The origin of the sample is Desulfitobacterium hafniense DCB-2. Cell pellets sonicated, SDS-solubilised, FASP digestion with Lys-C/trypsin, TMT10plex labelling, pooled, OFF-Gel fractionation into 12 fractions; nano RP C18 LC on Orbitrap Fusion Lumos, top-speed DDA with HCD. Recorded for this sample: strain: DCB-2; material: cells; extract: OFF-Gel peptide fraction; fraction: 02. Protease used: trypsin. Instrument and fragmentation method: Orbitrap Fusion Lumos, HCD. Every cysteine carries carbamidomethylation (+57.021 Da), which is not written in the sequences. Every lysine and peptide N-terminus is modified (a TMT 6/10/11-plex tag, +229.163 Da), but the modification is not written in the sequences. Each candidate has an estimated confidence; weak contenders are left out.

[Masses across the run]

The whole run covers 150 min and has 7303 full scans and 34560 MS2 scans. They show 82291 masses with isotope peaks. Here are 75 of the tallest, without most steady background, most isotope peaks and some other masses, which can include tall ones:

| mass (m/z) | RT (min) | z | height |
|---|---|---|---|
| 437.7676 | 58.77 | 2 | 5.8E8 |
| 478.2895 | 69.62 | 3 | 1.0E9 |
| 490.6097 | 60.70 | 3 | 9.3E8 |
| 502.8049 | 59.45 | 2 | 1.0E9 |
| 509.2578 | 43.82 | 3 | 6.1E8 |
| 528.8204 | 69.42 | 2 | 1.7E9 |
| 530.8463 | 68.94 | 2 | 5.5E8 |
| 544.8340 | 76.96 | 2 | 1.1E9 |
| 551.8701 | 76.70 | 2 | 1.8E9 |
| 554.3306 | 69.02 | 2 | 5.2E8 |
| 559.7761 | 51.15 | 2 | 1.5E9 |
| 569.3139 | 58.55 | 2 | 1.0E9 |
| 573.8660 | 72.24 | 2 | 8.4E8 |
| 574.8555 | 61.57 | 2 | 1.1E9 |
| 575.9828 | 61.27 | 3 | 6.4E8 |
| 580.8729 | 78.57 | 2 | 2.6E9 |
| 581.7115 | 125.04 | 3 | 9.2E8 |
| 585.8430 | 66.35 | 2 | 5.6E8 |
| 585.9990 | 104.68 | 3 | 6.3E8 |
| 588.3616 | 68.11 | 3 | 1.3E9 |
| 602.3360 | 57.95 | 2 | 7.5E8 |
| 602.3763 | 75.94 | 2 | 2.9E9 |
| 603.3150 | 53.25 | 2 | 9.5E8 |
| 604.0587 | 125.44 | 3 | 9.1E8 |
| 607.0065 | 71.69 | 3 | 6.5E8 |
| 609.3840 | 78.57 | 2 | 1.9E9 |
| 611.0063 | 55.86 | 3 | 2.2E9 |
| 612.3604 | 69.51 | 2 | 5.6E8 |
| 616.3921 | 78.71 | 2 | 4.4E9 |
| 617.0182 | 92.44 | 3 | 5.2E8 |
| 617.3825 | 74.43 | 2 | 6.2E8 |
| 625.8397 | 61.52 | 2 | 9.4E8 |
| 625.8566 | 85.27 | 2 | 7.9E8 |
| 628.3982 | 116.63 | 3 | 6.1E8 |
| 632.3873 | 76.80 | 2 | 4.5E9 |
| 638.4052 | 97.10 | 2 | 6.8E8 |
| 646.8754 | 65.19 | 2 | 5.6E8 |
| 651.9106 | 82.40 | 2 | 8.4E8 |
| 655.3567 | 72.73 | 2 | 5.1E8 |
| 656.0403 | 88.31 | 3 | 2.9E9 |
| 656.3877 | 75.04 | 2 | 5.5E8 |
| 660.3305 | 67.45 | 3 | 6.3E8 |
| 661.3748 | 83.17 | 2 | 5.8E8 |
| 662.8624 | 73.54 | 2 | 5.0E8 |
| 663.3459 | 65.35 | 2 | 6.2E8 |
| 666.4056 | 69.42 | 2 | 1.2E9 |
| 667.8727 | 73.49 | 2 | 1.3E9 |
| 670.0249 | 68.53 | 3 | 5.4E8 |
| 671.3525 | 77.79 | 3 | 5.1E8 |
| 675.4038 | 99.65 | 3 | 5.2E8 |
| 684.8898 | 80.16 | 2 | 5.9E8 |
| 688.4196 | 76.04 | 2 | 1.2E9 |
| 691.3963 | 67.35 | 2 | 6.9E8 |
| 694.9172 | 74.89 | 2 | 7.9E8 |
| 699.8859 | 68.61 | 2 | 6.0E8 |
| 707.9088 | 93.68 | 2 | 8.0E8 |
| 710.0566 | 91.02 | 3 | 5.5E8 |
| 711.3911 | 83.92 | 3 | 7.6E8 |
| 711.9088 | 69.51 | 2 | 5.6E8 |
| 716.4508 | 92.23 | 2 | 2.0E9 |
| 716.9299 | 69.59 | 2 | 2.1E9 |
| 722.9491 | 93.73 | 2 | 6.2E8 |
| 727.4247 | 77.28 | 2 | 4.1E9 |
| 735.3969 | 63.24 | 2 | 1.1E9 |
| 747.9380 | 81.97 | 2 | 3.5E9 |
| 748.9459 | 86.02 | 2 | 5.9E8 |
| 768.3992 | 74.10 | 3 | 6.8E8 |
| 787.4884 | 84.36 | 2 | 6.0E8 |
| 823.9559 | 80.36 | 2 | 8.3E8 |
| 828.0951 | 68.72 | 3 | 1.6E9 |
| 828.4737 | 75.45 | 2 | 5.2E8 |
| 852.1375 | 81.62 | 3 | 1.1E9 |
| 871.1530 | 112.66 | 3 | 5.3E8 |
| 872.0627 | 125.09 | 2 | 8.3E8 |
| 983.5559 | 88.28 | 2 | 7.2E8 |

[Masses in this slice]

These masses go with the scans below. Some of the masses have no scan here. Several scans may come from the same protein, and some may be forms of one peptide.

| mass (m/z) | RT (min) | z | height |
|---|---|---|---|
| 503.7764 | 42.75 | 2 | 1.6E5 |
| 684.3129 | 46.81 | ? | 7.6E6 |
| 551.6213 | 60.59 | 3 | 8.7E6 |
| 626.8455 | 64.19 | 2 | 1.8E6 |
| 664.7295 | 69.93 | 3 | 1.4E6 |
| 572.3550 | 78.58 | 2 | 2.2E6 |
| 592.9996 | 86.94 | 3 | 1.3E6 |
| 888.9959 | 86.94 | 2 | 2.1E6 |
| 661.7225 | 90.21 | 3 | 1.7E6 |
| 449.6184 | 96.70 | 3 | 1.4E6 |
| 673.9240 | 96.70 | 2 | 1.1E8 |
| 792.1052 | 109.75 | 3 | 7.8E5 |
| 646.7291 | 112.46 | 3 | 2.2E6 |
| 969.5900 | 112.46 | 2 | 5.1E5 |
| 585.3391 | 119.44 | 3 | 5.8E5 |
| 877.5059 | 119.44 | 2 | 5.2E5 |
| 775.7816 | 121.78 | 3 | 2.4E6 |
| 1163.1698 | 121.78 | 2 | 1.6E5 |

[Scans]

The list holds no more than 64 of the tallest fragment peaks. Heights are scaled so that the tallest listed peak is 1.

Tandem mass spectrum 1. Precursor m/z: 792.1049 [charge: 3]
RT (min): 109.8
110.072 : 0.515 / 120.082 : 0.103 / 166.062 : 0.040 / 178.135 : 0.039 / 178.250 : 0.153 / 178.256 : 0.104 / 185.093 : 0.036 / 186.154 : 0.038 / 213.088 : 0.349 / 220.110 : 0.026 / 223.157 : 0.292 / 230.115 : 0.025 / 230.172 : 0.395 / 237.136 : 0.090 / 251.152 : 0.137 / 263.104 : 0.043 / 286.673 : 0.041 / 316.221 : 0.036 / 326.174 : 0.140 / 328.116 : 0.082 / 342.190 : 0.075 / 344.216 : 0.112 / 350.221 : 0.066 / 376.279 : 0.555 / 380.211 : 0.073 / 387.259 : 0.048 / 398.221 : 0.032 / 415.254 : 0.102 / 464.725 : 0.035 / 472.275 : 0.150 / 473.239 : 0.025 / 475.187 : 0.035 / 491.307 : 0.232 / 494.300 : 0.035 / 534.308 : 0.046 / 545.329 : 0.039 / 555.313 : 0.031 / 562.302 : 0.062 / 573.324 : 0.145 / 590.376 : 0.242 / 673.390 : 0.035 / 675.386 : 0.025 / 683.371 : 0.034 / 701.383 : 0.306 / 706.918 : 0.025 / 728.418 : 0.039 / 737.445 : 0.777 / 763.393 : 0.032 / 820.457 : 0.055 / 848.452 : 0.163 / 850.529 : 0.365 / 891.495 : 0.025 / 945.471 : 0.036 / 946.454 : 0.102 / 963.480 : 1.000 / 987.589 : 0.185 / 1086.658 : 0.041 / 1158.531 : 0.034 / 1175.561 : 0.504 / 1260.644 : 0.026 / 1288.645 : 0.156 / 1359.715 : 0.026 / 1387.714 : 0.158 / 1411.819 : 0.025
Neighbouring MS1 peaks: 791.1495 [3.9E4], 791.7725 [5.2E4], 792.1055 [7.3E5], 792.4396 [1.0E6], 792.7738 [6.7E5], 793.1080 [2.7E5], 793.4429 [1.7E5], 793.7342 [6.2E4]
Peak labels: 376.279: y1 +K, 491.307: y2 +D, 590.376: y3 +V, 737.445: y4 +F, 850.529: y5 +I, 987.589: y6 +H, 494.300: y6^2, 1086.658: y7 +V, 1411.819: y10 +PDL, 344.216: b1 +N, 415.254: b2 +A, 472.275: b3 +G, 573.324: b4 +T, 701.383: b5 +Q, 848.452: b6 +F, 963.480: b7 +D, 1175.561: b9 +PD, 1288.645: b10 +L, 1387.714: b11 +V, 555.313: b4-H2O, 683.371: b5-H2O, 945.471: b7-H2O, 946.454: b7-NH3, 1158.531: b9-NH3, 316.221: a1, 387.259: a2, 545.329: a4, 673.390: a5, 820.457: a6, 1260.644: a10, 1359.715: a11, 185.093: int(DP-CO), 213.088: int(DP), 223.157: int(HI-CO), 230.115: int(TQ), 237.136: int(VH), 251.152: int(HI), 263.104: int(FD), 326.174: int(PDL), 328.116: int(DPD), 350.221: int(LVH), 398.221: int(HIF), 475.187: int(FDPD), 562.302: int(PDLVH), 675.386: int(PDLVHI), 110.072: imm(H), 120.082: imm(F), 230.172: cleaved tag
Best candidate: NAGTQFDPDLVHIFVDK
Probability: 0.99

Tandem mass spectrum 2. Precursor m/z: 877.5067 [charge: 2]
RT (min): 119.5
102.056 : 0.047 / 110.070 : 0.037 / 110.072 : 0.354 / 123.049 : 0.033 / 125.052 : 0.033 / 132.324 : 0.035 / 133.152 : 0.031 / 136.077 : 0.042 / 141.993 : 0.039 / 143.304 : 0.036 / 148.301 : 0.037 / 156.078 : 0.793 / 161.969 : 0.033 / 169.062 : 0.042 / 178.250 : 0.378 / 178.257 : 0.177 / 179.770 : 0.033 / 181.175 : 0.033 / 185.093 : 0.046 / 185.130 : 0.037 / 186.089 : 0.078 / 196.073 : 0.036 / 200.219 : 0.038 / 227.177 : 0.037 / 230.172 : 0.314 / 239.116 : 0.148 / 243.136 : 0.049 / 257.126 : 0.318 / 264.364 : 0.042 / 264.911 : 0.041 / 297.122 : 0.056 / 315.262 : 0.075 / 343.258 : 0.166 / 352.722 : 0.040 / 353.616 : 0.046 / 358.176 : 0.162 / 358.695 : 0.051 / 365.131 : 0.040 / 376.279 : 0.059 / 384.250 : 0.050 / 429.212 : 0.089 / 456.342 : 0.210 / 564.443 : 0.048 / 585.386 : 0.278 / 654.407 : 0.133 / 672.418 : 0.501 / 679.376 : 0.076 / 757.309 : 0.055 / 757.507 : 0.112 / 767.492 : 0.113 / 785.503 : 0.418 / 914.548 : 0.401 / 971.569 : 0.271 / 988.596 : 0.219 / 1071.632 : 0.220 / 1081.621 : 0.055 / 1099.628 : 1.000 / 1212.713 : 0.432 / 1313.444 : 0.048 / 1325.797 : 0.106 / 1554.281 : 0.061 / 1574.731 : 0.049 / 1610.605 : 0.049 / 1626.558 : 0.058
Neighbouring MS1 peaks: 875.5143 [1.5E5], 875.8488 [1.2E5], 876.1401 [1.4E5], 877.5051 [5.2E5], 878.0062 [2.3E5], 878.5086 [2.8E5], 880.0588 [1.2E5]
Peak labels: 156.078: y1 +H, 257.126: y2 +T, 358.176: y3 +T, 429.212: y4 +A, 343.258: b1 +L, 456.342: b2 +L, 585.386: b3 +E, 672.418: b4 +S, 785.503: b5 +I, 914.548: b6 +E, 971.569: b7 +G, 1099.628: b8 +Q, 1212.713: b9 +L, 1325.797: b10 +I, 239.116: y2-H2O, 654.407: b4-H2O, 767.492: b5-H2O, 1081.621: b8-H2O, 315.262: a1, 757.507: a5, 1071.632: a8, 185.130: int(IA), 186.089: int(GQ), 227.177: int(LI), 243.136: int(LE), 102.056: imm(E), 110.072: imm(H), 230.172: cleaved tag
Best candidate: LLESIEGQLIATTH
Probability: 0.99

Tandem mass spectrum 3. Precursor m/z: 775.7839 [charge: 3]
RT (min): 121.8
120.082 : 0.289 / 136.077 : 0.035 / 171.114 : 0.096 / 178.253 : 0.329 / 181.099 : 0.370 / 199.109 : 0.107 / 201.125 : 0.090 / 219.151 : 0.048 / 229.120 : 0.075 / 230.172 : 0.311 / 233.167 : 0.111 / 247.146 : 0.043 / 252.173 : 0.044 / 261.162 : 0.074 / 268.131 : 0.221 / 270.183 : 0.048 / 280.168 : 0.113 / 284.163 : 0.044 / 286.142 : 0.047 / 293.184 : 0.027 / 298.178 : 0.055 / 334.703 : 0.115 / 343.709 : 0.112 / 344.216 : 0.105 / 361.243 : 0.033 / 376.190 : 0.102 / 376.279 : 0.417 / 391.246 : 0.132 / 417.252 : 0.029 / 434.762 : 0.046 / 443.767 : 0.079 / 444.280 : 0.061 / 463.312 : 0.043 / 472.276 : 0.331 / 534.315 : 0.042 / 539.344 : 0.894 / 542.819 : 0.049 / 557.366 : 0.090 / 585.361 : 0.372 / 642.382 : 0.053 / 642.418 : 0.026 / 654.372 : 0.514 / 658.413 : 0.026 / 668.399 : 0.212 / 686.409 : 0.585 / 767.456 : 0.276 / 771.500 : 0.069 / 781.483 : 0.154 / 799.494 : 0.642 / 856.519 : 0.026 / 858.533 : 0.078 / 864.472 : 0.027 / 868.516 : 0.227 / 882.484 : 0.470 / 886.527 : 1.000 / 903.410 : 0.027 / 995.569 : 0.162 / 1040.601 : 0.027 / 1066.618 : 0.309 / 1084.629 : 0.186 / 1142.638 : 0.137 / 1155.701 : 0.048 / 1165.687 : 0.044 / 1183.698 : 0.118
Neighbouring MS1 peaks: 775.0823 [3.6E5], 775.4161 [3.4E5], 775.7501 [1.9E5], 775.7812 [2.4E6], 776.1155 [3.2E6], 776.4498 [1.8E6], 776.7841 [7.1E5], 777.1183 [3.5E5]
Peak labels: 376.279: y1 +K, 539.344: y2 +Y, 654.372: y3 +D, 767.456: y4 +L, 882.484: y5 +D, 995.569: y6 +L, 1142.638: y7 +F, 344.216: b1 +N, 472.276: b2 +Q, 585.361: b3 +I, 686.409: b4 +T, 799.494: b5 +L, 886.527: b6 +S, 1084.629: b8 +PT, 1183.698: b9 +V, 864.472: y5-H2O, 668.399: b4-H2O, 781.483: b5-H2O, 868.516: b6-H2O, 1066.618: b8-H2O, 1165.687: b9-H2O, 444.280: a2, 557.366: a3, 658.413: a4, 771.500: a5, 858.533: a6, 1155.701: a9, 171.114: int(PT-CO), 181.099: int(PT-H2O), 199.109: int(PT), 201.125: int(LS), 219.151: int(VF-CO), 229.120: int(LD), 233.167: int(FL-CO), 247.146: int(VF), 261.162: int(FL), 268.131: int(SPT-H2O), 280.168: int(LSP-H2O), 286.142: int(SPT), 298.178: int(LSP), 376.190: int(FLD), 120.082: imm(F), 136.077: imm(Y), 230.172: cleaved tag
Best candidate: NQITLSPTVFLDLDYK
Probability: 0.99

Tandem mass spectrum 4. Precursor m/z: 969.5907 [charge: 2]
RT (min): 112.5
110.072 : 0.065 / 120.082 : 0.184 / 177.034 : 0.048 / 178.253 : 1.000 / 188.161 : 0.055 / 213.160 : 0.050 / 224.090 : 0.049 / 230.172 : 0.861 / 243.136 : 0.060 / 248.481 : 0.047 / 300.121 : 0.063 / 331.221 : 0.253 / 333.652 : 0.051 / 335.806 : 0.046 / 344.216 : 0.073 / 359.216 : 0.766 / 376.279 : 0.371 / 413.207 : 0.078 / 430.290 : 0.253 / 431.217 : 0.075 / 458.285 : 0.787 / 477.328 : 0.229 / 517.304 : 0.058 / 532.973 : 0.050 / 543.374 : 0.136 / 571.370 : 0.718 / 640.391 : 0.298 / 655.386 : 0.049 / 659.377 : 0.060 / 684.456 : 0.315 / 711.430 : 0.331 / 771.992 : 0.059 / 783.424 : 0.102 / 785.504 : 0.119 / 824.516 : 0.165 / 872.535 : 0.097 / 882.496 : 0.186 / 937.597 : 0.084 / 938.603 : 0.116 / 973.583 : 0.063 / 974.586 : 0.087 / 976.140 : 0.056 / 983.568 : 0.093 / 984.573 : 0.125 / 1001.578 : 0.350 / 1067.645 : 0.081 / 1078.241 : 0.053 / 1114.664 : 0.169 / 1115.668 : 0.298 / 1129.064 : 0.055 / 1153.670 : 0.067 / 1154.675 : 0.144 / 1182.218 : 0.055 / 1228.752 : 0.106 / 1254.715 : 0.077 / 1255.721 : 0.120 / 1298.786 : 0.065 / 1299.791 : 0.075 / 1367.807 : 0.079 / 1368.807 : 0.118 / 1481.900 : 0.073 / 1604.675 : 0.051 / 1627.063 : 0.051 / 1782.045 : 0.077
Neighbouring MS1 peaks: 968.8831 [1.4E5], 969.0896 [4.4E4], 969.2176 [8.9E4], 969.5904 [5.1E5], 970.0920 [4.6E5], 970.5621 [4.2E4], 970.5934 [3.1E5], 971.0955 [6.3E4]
Peak labels: 376.279: y1 +K, 477.328: y2 +T, 640.391: y3 +Y, 711.430: y4 +A, 824.516: y5 +I, 937.597: y6 +L, 1153.670: y8 +SE, 1254.715: y9 +T, 1367.807: y10 +L, 359.216: b1 +E, 458.285: b2 +V, 571.370: b3 +I, 684.456: b4 +L, 785.504: b5 +T, 872.535: b6 +S, 1001.578: b7 +E, 1114.664: b8 +L, 1298.786: b10 +IA, 983.568: b7-H2O, 331.221: a1, 430.290: a2, 543.374: a3, 973.583: a7, 213.160: int(VI), 243.136: int(EL), 431.217: int(LTSE), 230.172: cleaved tag, 1299.791: b10 13C, 1368.807: y10 13C
Best candidate: EVILTSELIAYTK
Probability: 0.99

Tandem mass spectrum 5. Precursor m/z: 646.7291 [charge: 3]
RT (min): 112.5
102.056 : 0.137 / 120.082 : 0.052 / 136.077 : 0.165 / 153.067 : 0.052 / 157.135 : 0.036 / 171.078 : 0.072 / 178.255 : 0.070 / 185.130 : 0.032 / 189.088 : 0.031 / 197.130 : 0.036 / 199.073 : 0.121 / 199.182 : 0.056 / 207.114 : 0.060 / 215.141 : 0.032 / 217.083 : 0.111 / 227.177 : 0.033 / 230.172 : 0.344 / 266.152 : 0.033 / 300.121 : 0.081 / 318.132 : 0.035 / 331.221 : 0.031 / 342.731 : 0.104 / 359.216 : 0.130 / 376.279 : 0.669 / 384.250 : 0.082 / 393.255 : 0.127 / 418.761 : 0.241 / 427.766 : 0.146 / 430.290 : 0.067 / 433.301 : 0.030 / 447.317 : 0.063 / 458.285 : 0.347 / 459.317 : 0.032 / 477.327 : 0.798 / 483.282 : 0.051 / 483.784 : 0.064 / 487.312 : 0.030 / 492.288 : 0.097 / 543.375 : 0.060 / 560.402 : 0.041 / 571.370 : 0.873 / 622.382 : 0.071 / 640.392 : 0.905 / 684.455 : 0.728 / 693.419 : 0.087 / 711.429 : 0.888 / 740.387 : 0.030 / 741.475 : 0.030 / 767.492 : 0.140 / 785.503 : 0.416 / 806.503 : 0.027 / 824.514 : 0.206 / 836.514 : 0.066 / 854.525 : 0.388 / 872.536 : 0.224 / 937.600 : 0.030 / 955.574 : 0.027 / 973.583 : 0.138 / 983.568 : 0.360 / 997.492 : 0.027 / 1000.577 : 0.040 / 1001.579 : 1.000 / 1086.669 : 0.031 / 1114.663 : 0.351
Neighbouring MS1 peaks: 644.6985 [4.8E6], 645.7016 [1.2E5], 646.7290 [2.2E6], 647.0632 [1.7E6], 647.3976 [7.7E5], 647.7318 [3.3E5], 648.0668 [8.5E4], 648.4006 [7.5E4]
Same neutral mass as scan 4, in a different charge state and at about the same time. Recurring here: that scan's b7, b8, y1, y2, y3, y4, y5 and y6.
Peak labels: 376.279: y1 +K, 477.327: y2 +T, 640.392: y3 +Y, 711.429: y4 +A, 824.514: y5 +I, 937.600: y6 +L, 359.216: b1 +E, 458.285: b2 +V, 571.370: b3 +I, 684.455: b4 +L, 785.503: b5 +T, 872.536: b6 +S, 1001.579: b7 +E, 1114.663: b8 +L, 459.317: y2-H2O, 622.382: y3-H2O, 693.419: y4-H2O, 806.503: y5-H2O, 767.492: b5-H2O, 854.525: b6-H2O, 983.568: b7-H2O, 331.221: a1, 430.290: a2, 543.375: a3, 973.583: a7, 1086.669: a8, 157.135: int(IA-CO), 171.078: int(TS-H2O), 185.130: int(IA), 189.088: int(TS), 197.130: int(LT-H2O), 199.073: int(SE-H2O), 199.182: int(IL-CO), 215.141: int(LT), 217.083: int(SE), 227.177: int(IL), 300.121: int(TSE-H2O), 318.132: int(TSE), 102.056: imm(E), 136.077: imm(Y), 230.172: cleaved tag
Best candidate: EVILTSELIAYTK
Probability: 0.99

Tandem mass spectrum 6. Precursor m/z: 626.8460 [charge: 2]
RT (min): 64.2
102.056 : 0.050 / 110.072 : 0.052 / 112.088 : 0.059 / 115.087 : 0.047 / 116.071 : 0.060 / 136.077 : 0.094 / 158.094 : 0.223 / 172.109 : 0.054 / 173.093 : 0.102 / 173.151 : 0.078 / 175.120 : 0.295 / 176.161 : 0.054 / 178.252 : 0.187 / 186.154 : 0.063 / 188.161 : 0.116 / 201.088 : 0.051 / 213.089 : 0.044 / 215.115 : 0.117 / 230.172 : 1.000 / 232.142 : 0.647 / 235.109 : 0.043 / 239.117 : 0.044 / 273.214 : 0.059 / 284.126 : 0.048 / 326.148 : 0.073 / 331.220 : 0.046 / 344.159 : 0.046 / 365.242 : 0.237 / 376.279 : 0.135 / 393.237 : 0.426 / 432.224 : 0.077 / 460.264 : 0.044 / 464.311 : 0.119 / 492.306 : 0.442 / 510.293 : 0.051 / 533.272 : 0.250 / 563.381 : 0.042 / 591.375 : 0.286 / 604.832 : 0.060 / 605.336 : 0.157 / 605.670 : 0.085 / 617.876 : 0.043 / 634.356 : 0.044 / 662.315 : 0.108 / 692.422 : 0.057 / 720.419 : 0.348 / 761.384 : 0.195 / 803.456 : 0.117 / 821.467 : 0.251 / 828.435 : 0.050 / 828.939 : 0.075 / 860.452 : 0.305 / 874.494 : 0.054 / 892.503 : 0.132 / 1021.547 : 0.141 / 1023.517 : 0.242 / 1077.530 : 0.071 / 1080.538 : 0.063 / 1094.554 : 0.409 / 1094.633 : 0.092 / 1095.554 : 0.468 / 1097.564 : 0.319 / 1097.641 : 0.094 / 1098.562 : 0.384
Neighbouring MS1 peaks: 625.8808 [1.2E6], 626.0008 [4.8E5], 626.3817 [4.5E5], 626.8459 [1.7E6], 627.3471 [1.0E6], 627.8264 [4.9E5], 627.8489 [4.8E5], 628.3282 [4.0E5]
Peak labels: 175.120: y1 +R, 232.142: y2 +G, 432.224: y4 +AE, 533.272: y5 +T, 662.315: y6 +E, 761.384: y7 +V, 860.452: y8 +V, 393.237: b1 +Y, 492.306: b2 +V, 591.375: b3 +V, 720.419: b4 +E, 821.467: b5 +T, 892.503: b6 +A, 1021.547: b7 +E, 158.094: y1-NH3, 215.115: y2-NH3, 344.159: y3-NH3, 803.456: b5-H2O, 874.494: b6-H2O, 365.242: a1, 464.311: a2, 563.381: a3, 692.422: a4, 173.093: int(TA), 201.088: int(AE), 102.056: imm(E), 112.088: imm(R-NH3), 136.077: imm(Y), 230.172: cleaved tag
Best candidate: YVVETAEGR
Probability: 0.99

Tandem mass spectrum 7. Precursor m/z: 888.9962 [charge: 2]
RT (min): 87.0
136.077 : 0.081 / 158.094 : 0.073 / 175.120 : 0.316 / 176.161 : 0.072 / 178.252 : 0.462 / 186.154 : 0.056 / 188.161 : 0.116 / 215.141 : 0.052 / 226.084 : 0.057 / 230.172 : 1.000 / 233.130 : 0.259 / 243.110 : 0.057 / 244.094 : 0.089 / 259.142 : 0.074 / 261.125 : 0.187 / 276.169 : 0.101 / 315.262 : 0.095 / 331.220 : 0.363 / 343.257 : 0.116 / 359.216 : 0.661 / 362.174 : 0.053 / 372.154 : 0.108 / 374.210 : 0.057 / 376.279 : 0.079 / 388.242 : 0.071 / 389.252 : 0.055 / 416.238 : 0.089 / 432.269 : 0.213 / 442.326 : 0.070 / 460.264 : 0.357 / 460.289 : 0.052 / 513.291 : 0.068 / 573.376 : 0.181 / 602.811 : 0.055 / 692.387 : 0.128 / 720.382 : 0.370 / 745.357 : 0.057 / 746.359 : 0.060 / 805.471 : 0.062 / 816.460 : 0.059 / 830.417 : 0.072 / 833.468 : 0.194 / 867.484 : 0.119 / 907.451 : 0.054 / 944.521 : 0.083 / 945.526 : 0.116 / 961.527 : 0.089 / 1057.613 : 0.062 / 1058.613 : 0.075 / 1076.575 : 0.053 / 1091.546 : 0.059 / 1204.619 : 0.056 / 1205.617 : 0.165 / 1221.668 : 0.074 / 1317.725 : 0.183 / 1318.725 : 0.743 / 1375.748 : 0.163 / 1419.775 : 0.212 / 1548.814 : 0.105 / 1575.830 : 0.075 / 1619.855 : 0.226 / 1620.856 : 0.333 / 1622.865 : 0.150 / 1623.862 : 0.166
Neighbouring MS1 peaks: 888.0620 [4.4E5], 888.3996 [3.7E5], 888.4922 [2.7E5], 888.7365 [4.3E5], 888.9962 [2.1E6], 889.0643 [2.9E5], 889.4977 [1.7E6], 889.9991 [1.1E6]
Peak labels: 175.120: y1 +R, 276.169: y2 +T, 389.252: y3 +L, 460.289: y4 +A, 573.376: y5 +I, 816.460: y7 +NE, 944.521: y8 +Q, 1057.613: y9 +I, 1317.725: y11 +PY, 359.216: b1 +E, 460.264: b2 +T, 720.382: b4 +PY, 833.468: b5 +I, 961.527: b6 +Q, 1204.619: b8 +NE, 158.094: y1-NH3, 259.142: y2-NH3, 331.220: a1, 432.269: a2, 692.387: a4, 805.471: a5, 362.174: int(TPY), 372.154: int(QNE), 374.210: int(PYI), 745.357: int(PYIQNE), 136.077: imm(Y), 230.172: cleaved tag, 1058.613: y9 13C
Best candidate: ETPYIQNEIALTR
Probability: 0.99

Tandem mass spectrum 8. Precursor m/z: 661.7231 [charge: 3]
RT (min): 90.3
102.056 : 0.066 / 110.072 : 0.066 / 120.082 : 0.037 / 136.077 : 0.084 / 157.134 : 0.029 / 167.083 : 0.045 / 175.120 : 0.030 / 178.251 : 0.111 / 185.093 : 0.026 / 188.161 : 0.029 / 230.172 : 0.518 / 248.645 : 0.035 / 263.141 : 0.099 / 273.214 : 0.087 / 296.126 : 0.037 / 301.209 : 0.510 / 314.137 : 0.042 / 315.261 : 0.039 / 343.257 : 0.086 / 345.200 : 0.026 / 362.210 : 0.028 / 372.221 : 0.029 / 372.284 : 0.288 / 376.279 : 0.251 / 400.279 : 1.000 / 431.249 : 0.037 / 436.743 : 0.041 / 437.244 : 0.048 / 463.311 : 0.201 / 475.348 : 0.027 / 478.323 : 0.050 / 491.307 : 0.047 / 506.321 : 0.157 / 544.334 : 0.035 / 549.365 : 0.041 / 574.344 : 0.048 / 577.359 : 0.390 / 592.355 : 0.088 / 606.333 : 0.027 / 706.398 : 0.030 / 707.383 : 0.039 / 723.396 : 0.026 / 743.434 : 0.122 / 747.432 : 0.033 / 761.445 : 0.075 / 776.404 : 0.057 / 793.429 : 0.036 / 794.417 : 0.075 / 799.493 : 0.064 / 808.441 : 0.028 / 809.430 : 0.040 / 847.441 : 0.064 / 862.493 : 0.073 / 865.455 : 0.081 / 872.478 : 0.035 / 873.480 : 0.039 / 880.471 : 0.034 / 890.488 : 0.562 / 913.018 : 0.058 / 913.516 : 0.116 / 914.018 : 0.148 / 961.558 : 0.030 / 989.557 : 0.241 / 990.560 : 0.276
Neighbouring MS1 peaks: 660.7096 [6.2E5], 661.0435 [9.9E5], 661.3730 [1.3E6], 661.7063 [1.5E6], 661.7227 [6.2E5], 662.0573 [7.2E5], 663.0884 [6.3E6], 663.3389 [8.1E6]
Peak labels: 376.279: y1 +K, 491.307: y2 +D, 606.333: y3 +D, 431.249: b2 +SN, 544.334: b3 +L, 102.056: imm(E), 120.082: imm(F), 230.172: cleaved tag
Best candidate: SNLFESIKDDK
Probability: 0.90

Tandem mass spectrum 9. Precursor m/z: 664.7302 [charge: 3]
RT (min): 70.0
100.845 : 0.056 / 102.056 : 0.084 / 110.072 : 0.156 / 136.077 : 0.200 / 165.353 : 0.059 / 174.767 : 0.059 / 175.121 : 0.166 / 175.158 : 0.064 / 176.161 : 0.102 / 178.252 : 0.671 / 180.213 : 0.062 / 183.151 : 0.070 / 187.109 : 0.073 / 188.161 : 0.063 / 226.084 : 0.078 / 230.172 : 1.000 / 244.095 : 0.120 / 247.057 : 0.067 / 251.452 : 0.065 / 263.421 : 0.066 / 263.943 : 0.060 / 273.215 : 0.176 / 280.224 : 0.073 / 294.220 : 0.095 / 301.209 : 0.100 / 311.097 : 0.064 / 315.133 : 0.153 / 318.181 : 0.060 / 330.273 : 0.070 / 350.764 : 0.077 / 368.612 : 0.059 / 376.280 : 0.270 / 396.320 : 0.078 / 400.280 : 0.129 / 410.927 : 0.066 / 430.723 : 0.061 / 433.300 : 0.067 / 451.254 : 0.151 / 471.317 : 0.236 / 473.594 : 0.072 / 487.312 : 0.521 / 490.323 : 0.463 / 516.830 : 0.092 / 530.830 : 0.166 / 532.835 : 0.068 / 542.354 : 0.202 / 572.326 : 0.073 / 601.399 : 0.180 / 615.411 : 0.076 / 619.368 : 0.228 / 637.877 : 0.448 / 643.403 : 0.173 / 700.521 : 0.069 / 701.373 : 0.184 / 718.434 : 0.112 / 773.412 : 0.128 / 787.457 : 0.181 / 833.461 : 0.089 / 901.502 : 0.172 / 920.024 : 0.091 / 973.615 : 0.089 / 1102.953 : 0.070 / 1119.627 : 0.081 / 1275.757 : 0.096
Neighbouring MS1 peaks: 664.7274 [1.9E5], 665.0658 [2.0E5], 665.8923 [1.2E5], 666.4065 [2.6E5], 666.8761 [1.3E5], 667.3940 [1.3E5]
Peak labels: 376.280: y1 +K, 433.300: y2 +G, 490.323: y3 +G, 619.368: y4 +E, 718.434: y5 +V, 833.461: y6 +D, 294.220: b1^2 +K, 700.521: b2 +I, 350.764: b2^2, 973.615: b5 +TGD, 487.312: b5^2, 530.830: b6^2 +S, 637.877: b8^2 +VD, 226.084: int(EGG-H2O), 244.095: int(EGG), 102.056: imm(E), 230.172: cleaved tag
Best candidate: KITGDSVDVEGGK
Probability: 0.99

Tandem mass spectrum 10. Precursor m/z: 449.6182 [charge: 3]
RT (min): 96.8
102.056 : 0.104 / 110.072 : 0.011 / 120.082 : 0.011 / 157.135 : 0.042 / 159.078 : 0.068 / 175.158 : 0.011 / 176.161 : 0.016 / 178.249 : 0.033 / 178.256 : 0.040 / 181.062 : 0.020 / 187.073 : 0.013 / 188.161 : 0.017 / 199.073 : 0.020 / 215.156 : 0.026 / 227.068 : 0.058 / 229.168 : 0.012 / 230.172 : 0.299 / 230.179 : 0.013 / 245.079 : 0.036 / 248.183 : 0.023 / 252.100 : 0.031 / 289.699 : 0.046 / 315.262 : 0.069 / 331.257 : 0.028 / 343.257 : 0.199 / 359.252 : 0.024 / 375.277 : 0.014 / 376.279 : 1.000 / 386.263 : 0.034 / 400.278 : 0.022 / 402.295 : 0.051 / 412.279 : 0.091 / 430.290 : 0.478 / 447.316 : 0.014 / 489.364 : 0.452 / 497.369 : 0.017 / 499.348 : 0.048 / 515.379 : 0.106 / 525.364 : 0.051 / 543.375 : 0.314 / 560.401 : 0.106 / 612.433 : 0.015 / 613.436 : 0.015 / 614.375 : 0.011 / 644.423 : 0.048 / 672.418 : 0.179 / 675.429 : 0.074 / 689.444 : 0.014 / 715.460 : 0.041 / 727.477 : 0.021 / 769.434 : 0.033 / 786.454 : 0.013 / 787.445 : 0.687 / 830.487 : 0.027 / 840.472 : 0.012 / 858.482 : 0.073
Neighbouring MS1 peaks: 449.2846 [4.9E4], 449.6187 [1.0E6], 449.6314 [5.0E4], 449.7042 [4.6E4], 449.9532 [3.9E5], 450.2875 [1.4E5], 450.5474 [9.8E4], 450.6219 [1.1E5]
Peak labels: 376.279: y1 +K, 489.364: y2 +L, 560.401: y3 +A, 675.429: y4 +D, 343.257: b1 +L, 430.290: b2 +S, 543.375: b3 +L, 672.418: b4 +E, 787.445: b5 +D, 858.482: b6 +A, 359.252: y1-NH3, 412.279: b2-H2O, 525.364: b3-H2O, 769.434: b5-H2O, 840.472: b6-H2O, 315.262: a1, 402.295: a2, 515.379: a3, 644.423: a4, 830.487: a6, 159.078: int(DA-CO), 187.073: int(DA), 227.068: int(ED-H2O), 245.079: int(ED), 102.056: imm(E), 230.172: cleaved tag
Best candidate: LSLEDALK
Probability: 0.99

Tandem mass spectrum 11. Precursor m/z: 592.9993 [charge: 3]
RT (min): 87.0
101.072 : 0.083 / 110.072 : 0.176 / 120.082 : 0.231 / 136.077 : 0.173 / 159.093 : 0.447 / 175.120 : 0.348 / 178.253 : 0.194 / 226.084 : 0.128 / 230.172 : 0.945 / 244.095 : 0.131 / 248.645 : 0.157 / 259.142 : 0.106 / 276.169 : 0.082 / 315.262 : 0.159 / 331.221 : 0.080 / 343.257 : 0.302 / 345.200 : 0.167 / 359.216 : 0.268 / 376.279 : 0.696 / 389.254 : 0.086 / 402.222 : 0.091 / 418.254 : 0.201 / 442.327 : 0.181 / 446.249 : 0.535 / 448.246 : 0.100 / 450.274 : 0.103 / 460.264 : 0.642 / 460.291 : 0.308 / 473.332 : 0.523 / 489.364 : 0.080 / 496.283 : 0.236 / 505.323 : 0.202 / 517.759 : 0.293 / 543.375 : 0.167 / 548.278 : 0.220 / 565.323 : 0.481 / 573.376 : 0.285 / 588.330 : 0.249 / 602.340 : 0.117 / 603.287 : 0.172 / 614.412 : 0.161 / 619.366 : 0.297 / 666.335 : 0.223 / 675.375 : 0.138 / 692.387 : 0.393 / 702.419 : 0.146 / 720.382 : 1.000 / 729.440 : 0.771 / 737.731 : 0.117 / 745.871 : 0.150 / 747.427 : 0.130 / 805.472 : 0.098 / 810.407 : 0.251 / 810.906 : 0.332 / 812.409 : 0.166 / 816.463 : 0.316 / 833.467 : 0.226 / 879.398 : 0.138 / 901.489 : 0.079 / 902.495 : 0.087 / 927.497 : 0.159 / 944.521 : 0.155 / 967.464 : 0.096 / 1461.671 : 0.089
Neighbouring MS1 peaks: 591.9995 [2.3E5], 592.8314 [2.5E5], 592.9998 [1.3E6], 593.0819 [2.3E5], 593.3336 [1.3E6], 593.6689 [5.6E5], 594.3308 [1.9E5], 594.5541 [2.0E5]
Same neutral mass as scan 7, in a different charge state and at about the same time. Recurring here: scan 7's b5, y1, y2, y3, y4, y5, y7 and y8.
Peak labels: 175.120: y1 +R, 276.169: y2 +T, 389.254: y3 +L, 460.291: y4 +A, 573.376: y5 +I, 702.419: y6 +E, 816.463: y7 +N, 944.521: y8 +Q, 359.216: b1 +E, 460.264: b2 +T, 720.382: b4 +PY, 833.467: b5 +I, 259.142: y2-NH3, 927.497: y8-NH3, 331.221: a1, 692.387: a4, 805.472: a5, 101.072: imm(Q), 136.077: imm(Y), 230.172: cleaved tag
Best candidate: ETPYIQNEIALTR
Probability: 0.99

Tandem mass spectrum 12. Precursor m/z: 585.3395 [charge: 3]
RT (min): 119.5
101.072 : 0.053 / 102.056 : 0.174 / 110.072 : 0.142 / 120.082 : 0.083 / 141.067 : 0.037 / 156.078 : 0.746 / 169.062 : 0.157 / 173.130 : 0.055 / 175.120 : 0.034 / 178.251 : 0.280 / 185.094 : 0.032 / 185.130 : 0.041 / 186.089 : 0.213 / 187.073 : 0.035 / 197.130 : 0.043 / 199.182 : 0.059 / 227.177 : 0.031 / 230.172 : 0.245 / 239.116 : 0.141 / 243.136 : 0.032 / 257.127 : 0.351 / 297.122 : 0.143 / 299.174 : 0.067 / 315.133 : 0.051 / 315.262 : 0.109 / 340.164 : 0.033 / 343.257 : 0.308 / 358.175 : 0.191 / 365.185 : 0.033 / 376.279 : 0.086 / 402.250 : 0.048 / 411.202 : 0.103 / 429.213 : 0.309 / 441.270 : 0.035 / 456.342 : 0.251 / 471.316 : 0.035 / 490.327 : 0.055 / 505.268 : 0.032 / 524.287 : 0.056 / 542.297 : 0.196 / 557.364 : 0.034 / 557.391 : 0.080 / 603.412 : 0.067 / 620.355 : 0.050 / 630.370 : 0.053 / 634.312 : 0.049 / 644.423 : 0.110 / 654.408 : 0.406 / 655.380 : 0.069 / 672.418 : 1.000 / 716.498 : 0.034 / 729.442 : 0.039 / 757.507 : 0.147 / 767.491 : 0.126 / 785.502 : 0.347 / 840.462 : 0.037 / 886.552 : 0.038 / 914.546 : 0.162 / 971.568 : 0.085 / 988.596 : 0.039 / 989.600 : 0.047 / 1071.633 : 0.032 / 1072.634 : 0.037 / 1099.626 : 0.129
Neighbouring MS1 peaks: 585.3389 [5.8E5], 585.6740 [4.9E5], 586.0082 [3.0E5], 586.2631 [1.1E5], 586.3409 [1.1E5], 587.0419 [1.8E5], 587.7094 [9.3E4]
Same neutral mass as scan 2, in a different charge state and at about the same time. The peaks in common include that scan's b5, b6, b7, b8, y1, y2, y3 and y4.
Peak labels: 156.078: y1 +H, 257.127: y2 +T, 358.175: y3 +T, 429.213: y4 +A, 542.297: y5 +I, 655.380: y6 +L, 840.462: y8 +GQ, 343.257: b1 +L, 456.342: b2 +L, 672.418: b4 +ES, 785.502: b5 +I, 914.546: b6 +E, 971.568: b7 +G, 1099.626: b8 +Q, 239.116: y2-H2O, 340.164: y3-H2O, 411.202: y4-H2O, 524.287: y5-H2O, 654.408: b4-H2O, 767.491: b5-H2O, 315.262: a1, 557.391: a3, 644.423: a4, 757.507: a5, 886.552: a6, 1071.633: a8, 169.062: int(EG-H2O), 185.130: int(IA), 186.089: int(GQ), 187.073: int(EG), 199.182: int(LI-CO), 227.177: int(LI), 243.136: int(LE), 297.122: int(EGQ-H2O), 299.174: int(GQL), 315.133: int(EGQ), 101.072: imm(Q), 102.056: imm(E), 110.072: imm(H), 230.172: cleaved tag, 1072.634: a8 13C
Best candidate: LLESIEGQLIATTH
Probability: 0.99

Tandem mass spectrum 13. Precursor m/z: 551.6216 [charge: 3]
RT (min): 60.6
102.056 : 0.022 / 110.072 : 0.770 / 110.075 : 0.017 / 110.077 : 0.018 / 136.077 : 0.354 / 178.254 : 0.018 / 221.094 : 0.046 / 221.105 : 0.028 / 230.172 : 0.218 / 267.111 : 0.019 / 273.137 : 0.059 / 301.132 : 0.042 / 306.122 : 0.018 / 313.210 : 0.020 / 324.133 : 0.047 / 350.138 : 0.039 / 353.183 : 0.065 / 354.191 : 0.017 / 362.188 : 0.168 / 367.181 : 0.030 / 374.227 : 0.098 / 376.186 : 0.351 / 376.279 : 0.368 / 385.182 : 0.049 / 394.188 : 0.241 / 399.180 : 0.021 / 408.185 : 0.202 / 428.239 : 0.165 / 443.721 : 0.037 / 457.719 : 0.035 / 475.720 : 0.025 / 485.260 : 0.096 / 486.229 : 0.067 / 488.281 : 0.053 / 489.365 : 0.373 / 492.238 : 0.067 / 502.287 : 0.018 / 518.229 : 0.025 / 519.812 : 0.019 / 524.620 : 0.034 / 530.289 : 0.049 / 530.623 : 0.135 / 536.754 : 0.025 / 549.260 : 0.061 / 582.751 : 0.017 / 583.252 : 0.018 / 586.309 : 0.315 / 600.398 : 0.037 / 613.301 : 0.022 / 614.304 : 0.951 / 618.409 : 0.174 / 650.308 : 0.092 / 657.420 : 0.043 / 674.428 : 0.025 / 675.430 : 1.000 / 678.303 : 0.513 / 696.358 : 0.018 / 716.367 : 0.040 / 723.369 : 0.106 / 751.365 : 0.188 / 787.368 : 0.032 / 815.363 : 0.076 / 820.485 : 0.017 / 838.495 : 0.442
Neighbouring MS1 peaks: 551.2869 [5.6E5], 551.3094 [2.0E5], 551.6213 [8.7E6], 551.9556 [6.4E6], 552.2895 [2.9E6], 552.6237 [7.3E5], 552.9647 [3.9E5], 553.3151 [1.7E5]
Peak labels: 376.279: y1 +K, 489.365: y2 +L, 618.409: y3 +E, 675.430: y4 +G, 838.495: y5 +Y, 488.281: y6^2 +H, 492.238: b2 +M[Oxidation]D, 549.260: b3 +G, 678.303: b4 +E, 815.363: b5 +H, 408.185: b5^2, 518.229: b7^2 +YG, 582.751: b8^2 +E, 600.398: y3-H2O, 657.420: y4-H2O, 820.485: y5-H2O, 428.239: b2-CH4SO, 485.260: b3-CH4SO, 614.304: b4-CH4SO, 751.365: b5-CH4SO, 399.180: b5-H2O^2, 650.308: a4, 787.368: a5, 530.289: precursor-CH4SO^3, 221.094: int(YG), 267.111: int(EH), 273.137: int(HY-CO), 301.132: int(HY), 306.122: int(GEH-H2O), 324.133: int(GEH), 350.138: int(YGE), 102.056: imm(E), 110.072: imm(H), 136.077: imm(Y), 230.172: cleaved tag, 583.252: b8^2 13C
Best candidate: M[Oxidation]DGEHYGELK
Probability: 0.99

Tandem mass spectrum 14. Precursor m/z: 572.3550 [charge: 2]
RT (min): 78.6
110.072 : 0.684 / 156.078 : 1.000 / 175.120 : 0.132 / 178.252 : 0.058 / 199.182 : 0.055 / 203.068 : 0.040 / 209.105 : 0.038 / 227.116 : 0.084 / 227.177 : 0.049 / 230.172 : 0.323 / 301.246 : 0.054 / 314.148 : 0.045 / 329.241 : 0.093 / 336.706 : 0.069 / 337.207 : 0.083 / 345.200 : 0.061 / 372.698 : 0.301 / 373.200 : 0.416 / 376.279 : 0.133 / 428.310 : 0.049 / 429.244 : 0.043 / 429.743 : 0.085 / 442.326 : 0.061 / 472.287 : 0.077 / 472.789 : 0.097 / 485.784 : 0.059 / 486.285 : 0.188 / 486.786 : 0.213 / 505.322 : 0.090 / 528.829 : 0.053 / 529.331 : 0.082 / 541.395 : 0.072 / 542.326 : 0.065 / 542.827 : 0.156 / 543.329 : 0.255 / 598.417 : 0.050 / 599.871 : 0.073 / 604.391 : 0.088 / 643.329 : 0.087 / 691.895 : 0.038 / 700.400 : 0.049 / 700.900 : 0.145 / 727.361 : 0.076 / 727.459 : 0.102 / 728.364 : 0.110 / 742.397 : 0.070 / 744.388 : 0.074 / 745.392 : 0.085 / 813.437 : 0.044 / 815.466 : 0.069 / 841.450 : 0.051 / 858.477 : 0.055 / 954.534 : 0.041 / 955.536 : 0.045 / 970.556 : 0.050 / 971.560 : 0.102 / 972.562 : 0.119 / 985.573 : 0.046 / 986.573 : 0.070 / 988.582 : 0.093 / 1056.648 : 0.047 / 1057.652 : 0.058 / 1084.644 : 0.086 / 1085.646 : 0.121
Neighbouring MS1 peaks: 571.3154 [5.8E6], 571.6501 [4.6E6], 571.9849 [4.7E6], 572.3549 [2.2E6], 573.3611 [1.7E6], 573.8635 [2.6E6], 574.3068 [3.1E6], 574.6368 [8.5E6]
Peak labels: 175.120: y1 +R, 815.466: y7, 329.241: b1 +V, 442.326: b2 +I, 541.395: b3 +V, 598.417: b4 +G, 727.459: b5 +E, 301.246: a1, 230.172: cleaved tag
Best candidate: VIVGEIER
Probability: 0.90

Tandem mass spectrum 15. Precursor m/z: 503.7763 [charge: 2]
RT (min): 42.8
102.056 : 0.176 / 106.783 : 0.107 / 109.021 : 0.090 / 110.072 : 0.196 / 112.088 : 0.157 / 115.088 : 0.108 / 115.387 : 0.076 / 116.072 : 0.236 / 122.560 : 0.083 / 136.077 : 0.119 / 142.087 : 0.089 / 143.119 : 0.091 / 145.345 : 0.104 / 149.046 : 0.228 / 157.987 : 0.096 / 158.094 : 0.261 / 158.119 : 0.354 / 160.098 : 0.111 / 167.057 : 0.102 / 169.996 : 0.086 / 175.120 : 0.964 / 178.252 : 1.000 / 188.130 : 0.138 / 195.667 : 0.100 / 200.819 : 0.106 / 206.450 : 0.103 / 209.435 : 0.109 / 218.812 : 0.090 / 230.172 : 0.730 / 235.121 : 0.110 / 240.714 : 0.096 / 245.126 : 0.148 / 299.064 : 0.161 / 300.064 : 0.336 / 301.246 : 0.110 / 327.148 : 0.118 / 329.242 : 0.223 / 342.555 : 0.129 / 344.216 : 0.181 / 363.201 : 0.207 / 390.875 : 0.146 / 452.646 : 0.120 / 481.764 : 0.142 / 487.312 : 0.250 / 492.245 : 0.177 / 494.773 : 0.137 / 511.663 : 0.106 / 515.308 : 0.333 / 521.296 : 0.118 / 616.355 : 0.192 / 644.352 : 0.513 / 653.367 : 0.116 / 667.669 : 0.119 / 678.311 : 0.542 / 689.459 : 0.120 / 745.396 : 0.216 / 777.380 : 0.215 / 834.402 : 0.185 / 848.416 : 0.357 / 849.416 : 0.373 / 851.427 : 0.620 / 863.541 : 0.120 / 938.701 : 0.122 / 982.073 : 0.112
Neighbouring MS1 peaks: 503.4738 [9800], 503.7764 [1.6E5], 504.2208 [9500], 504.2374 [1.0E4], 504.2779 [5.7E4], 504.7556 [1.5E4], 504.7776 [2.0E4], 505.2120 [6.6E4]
Peak labels: 175.120: y1 +R, 363.201: y3 +TS, 492.245: y4 +E, 678.311: y6 +GE, 329.242: b1 +V, 515.308: b3 +GE, 644.352: b4 +E, 745.396: b5 +T, 158.094: y1-NH3, 245.126: y2-NH3, 301.246: a1, 487.312: a3, 616.355: a4, 494.773: precursor-H2O^2, 102.056: imm(E), 112.088: imm(R-NH3), 230.172: cleaved tag
Best candidate: VGEETSR
Probability: 0.95

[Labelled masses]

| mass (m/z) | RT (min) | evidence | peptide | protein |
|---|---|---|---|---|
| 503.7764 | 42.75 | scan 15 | VGEETSR | Adenine DNA glycosylase (B8FVN1) |
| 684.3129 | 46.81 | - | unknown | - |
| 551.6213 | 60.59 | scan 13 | M[Oxidation]DGEHYGELK | a variant or close relative of DSY1630 |
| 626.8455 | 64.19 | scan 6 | YVVETAEGR | Adenine DNA glycosylase (B8FVN1) |
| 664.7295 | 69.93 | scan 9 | KITGDSVDVEGGK | DSY1630 |
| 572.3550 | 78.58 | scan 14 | VIVGEIER | Metal dependent phosphohydrolase (B8FTM2) |
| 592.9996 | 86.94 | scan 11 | ETPYIQNEIALTR | DSY1630 |
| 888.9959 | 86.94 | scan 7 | ETPYIQNEIALTR | DSY1630 |
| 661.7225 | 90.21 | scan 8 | SNLFESIKDDK | ATPase AAA-type core domain-containing protein (B8FXS6) |
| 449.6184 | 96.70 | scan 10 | LSLEDALK | Outer membrane efflux protein (B8FWI2) |
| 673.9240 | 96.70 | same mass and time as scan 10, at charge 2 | LSLEDALK | Outer membrane efflux protein (B8FWI2) |
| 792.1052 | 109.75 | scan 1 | NAGTQFDPDLVHIFVDK | Metal dependent phosphohydrolase (B8FTM2) |
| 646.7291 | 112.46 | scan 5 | EVILTSELIAYTK | Outer membrane efflux protein (B8FWI2) |
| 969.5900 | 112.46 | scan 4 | EVILTSELIAYTK | Outer membrane efflux protein (B8FWI2) |
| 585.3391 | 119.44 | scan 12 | LLESIEGQLIATTH | ATPase AAA-type core domain-containing protein (B8FXS6) |
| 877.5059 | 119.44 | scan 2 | LLESIEGQLIATTH | ATPase AAA-type core domain-containing protein (B8FXS6) |
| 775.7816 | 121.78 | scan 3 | NQITLSPTVFLDLDYK | ATPase AAA-type core domain-containing protein (B8FXS6) |
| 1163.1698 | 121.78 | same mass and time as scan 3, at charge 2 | NQITLSPTVFLDLDYK | ATPase AAA-type core domain-containing protein (B8FXS6) |

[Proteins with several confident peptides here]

- Scans 1 and 14: 2 peptides of Metal dependent phosphohydrolase (Dhaf_4105, B8FTM2). These scans cover residues 173-197 of its 199 residues.
- Scans 2, 3, 8 and 12: 3 peptides of ATPase AAA-type core domain-containing protein (Dhaf_4680, B8FXS6). These scans cover residues 72-82, 161-176 and 361-374 of its 458 residues.
- Scans 4, 5 and 10: 2 peptides of Outer membrane efflux protein (Dhaf_4479, B8FWI2). These scans cover residues 67-74 and 232-244 of its 395 residues.
- Scans 6 and 15: 2 peptides of Adenine DNA glycosylase (Dhaf_4428, B8FVN1). These scans cover residues 93-101 and 289-295 of its 401 residues.
- Scans 7, 9, 11 and 13: 3 peptides of UPF0182 protein DSY1630 (DSY1630, Q24X23) or of its close relatives.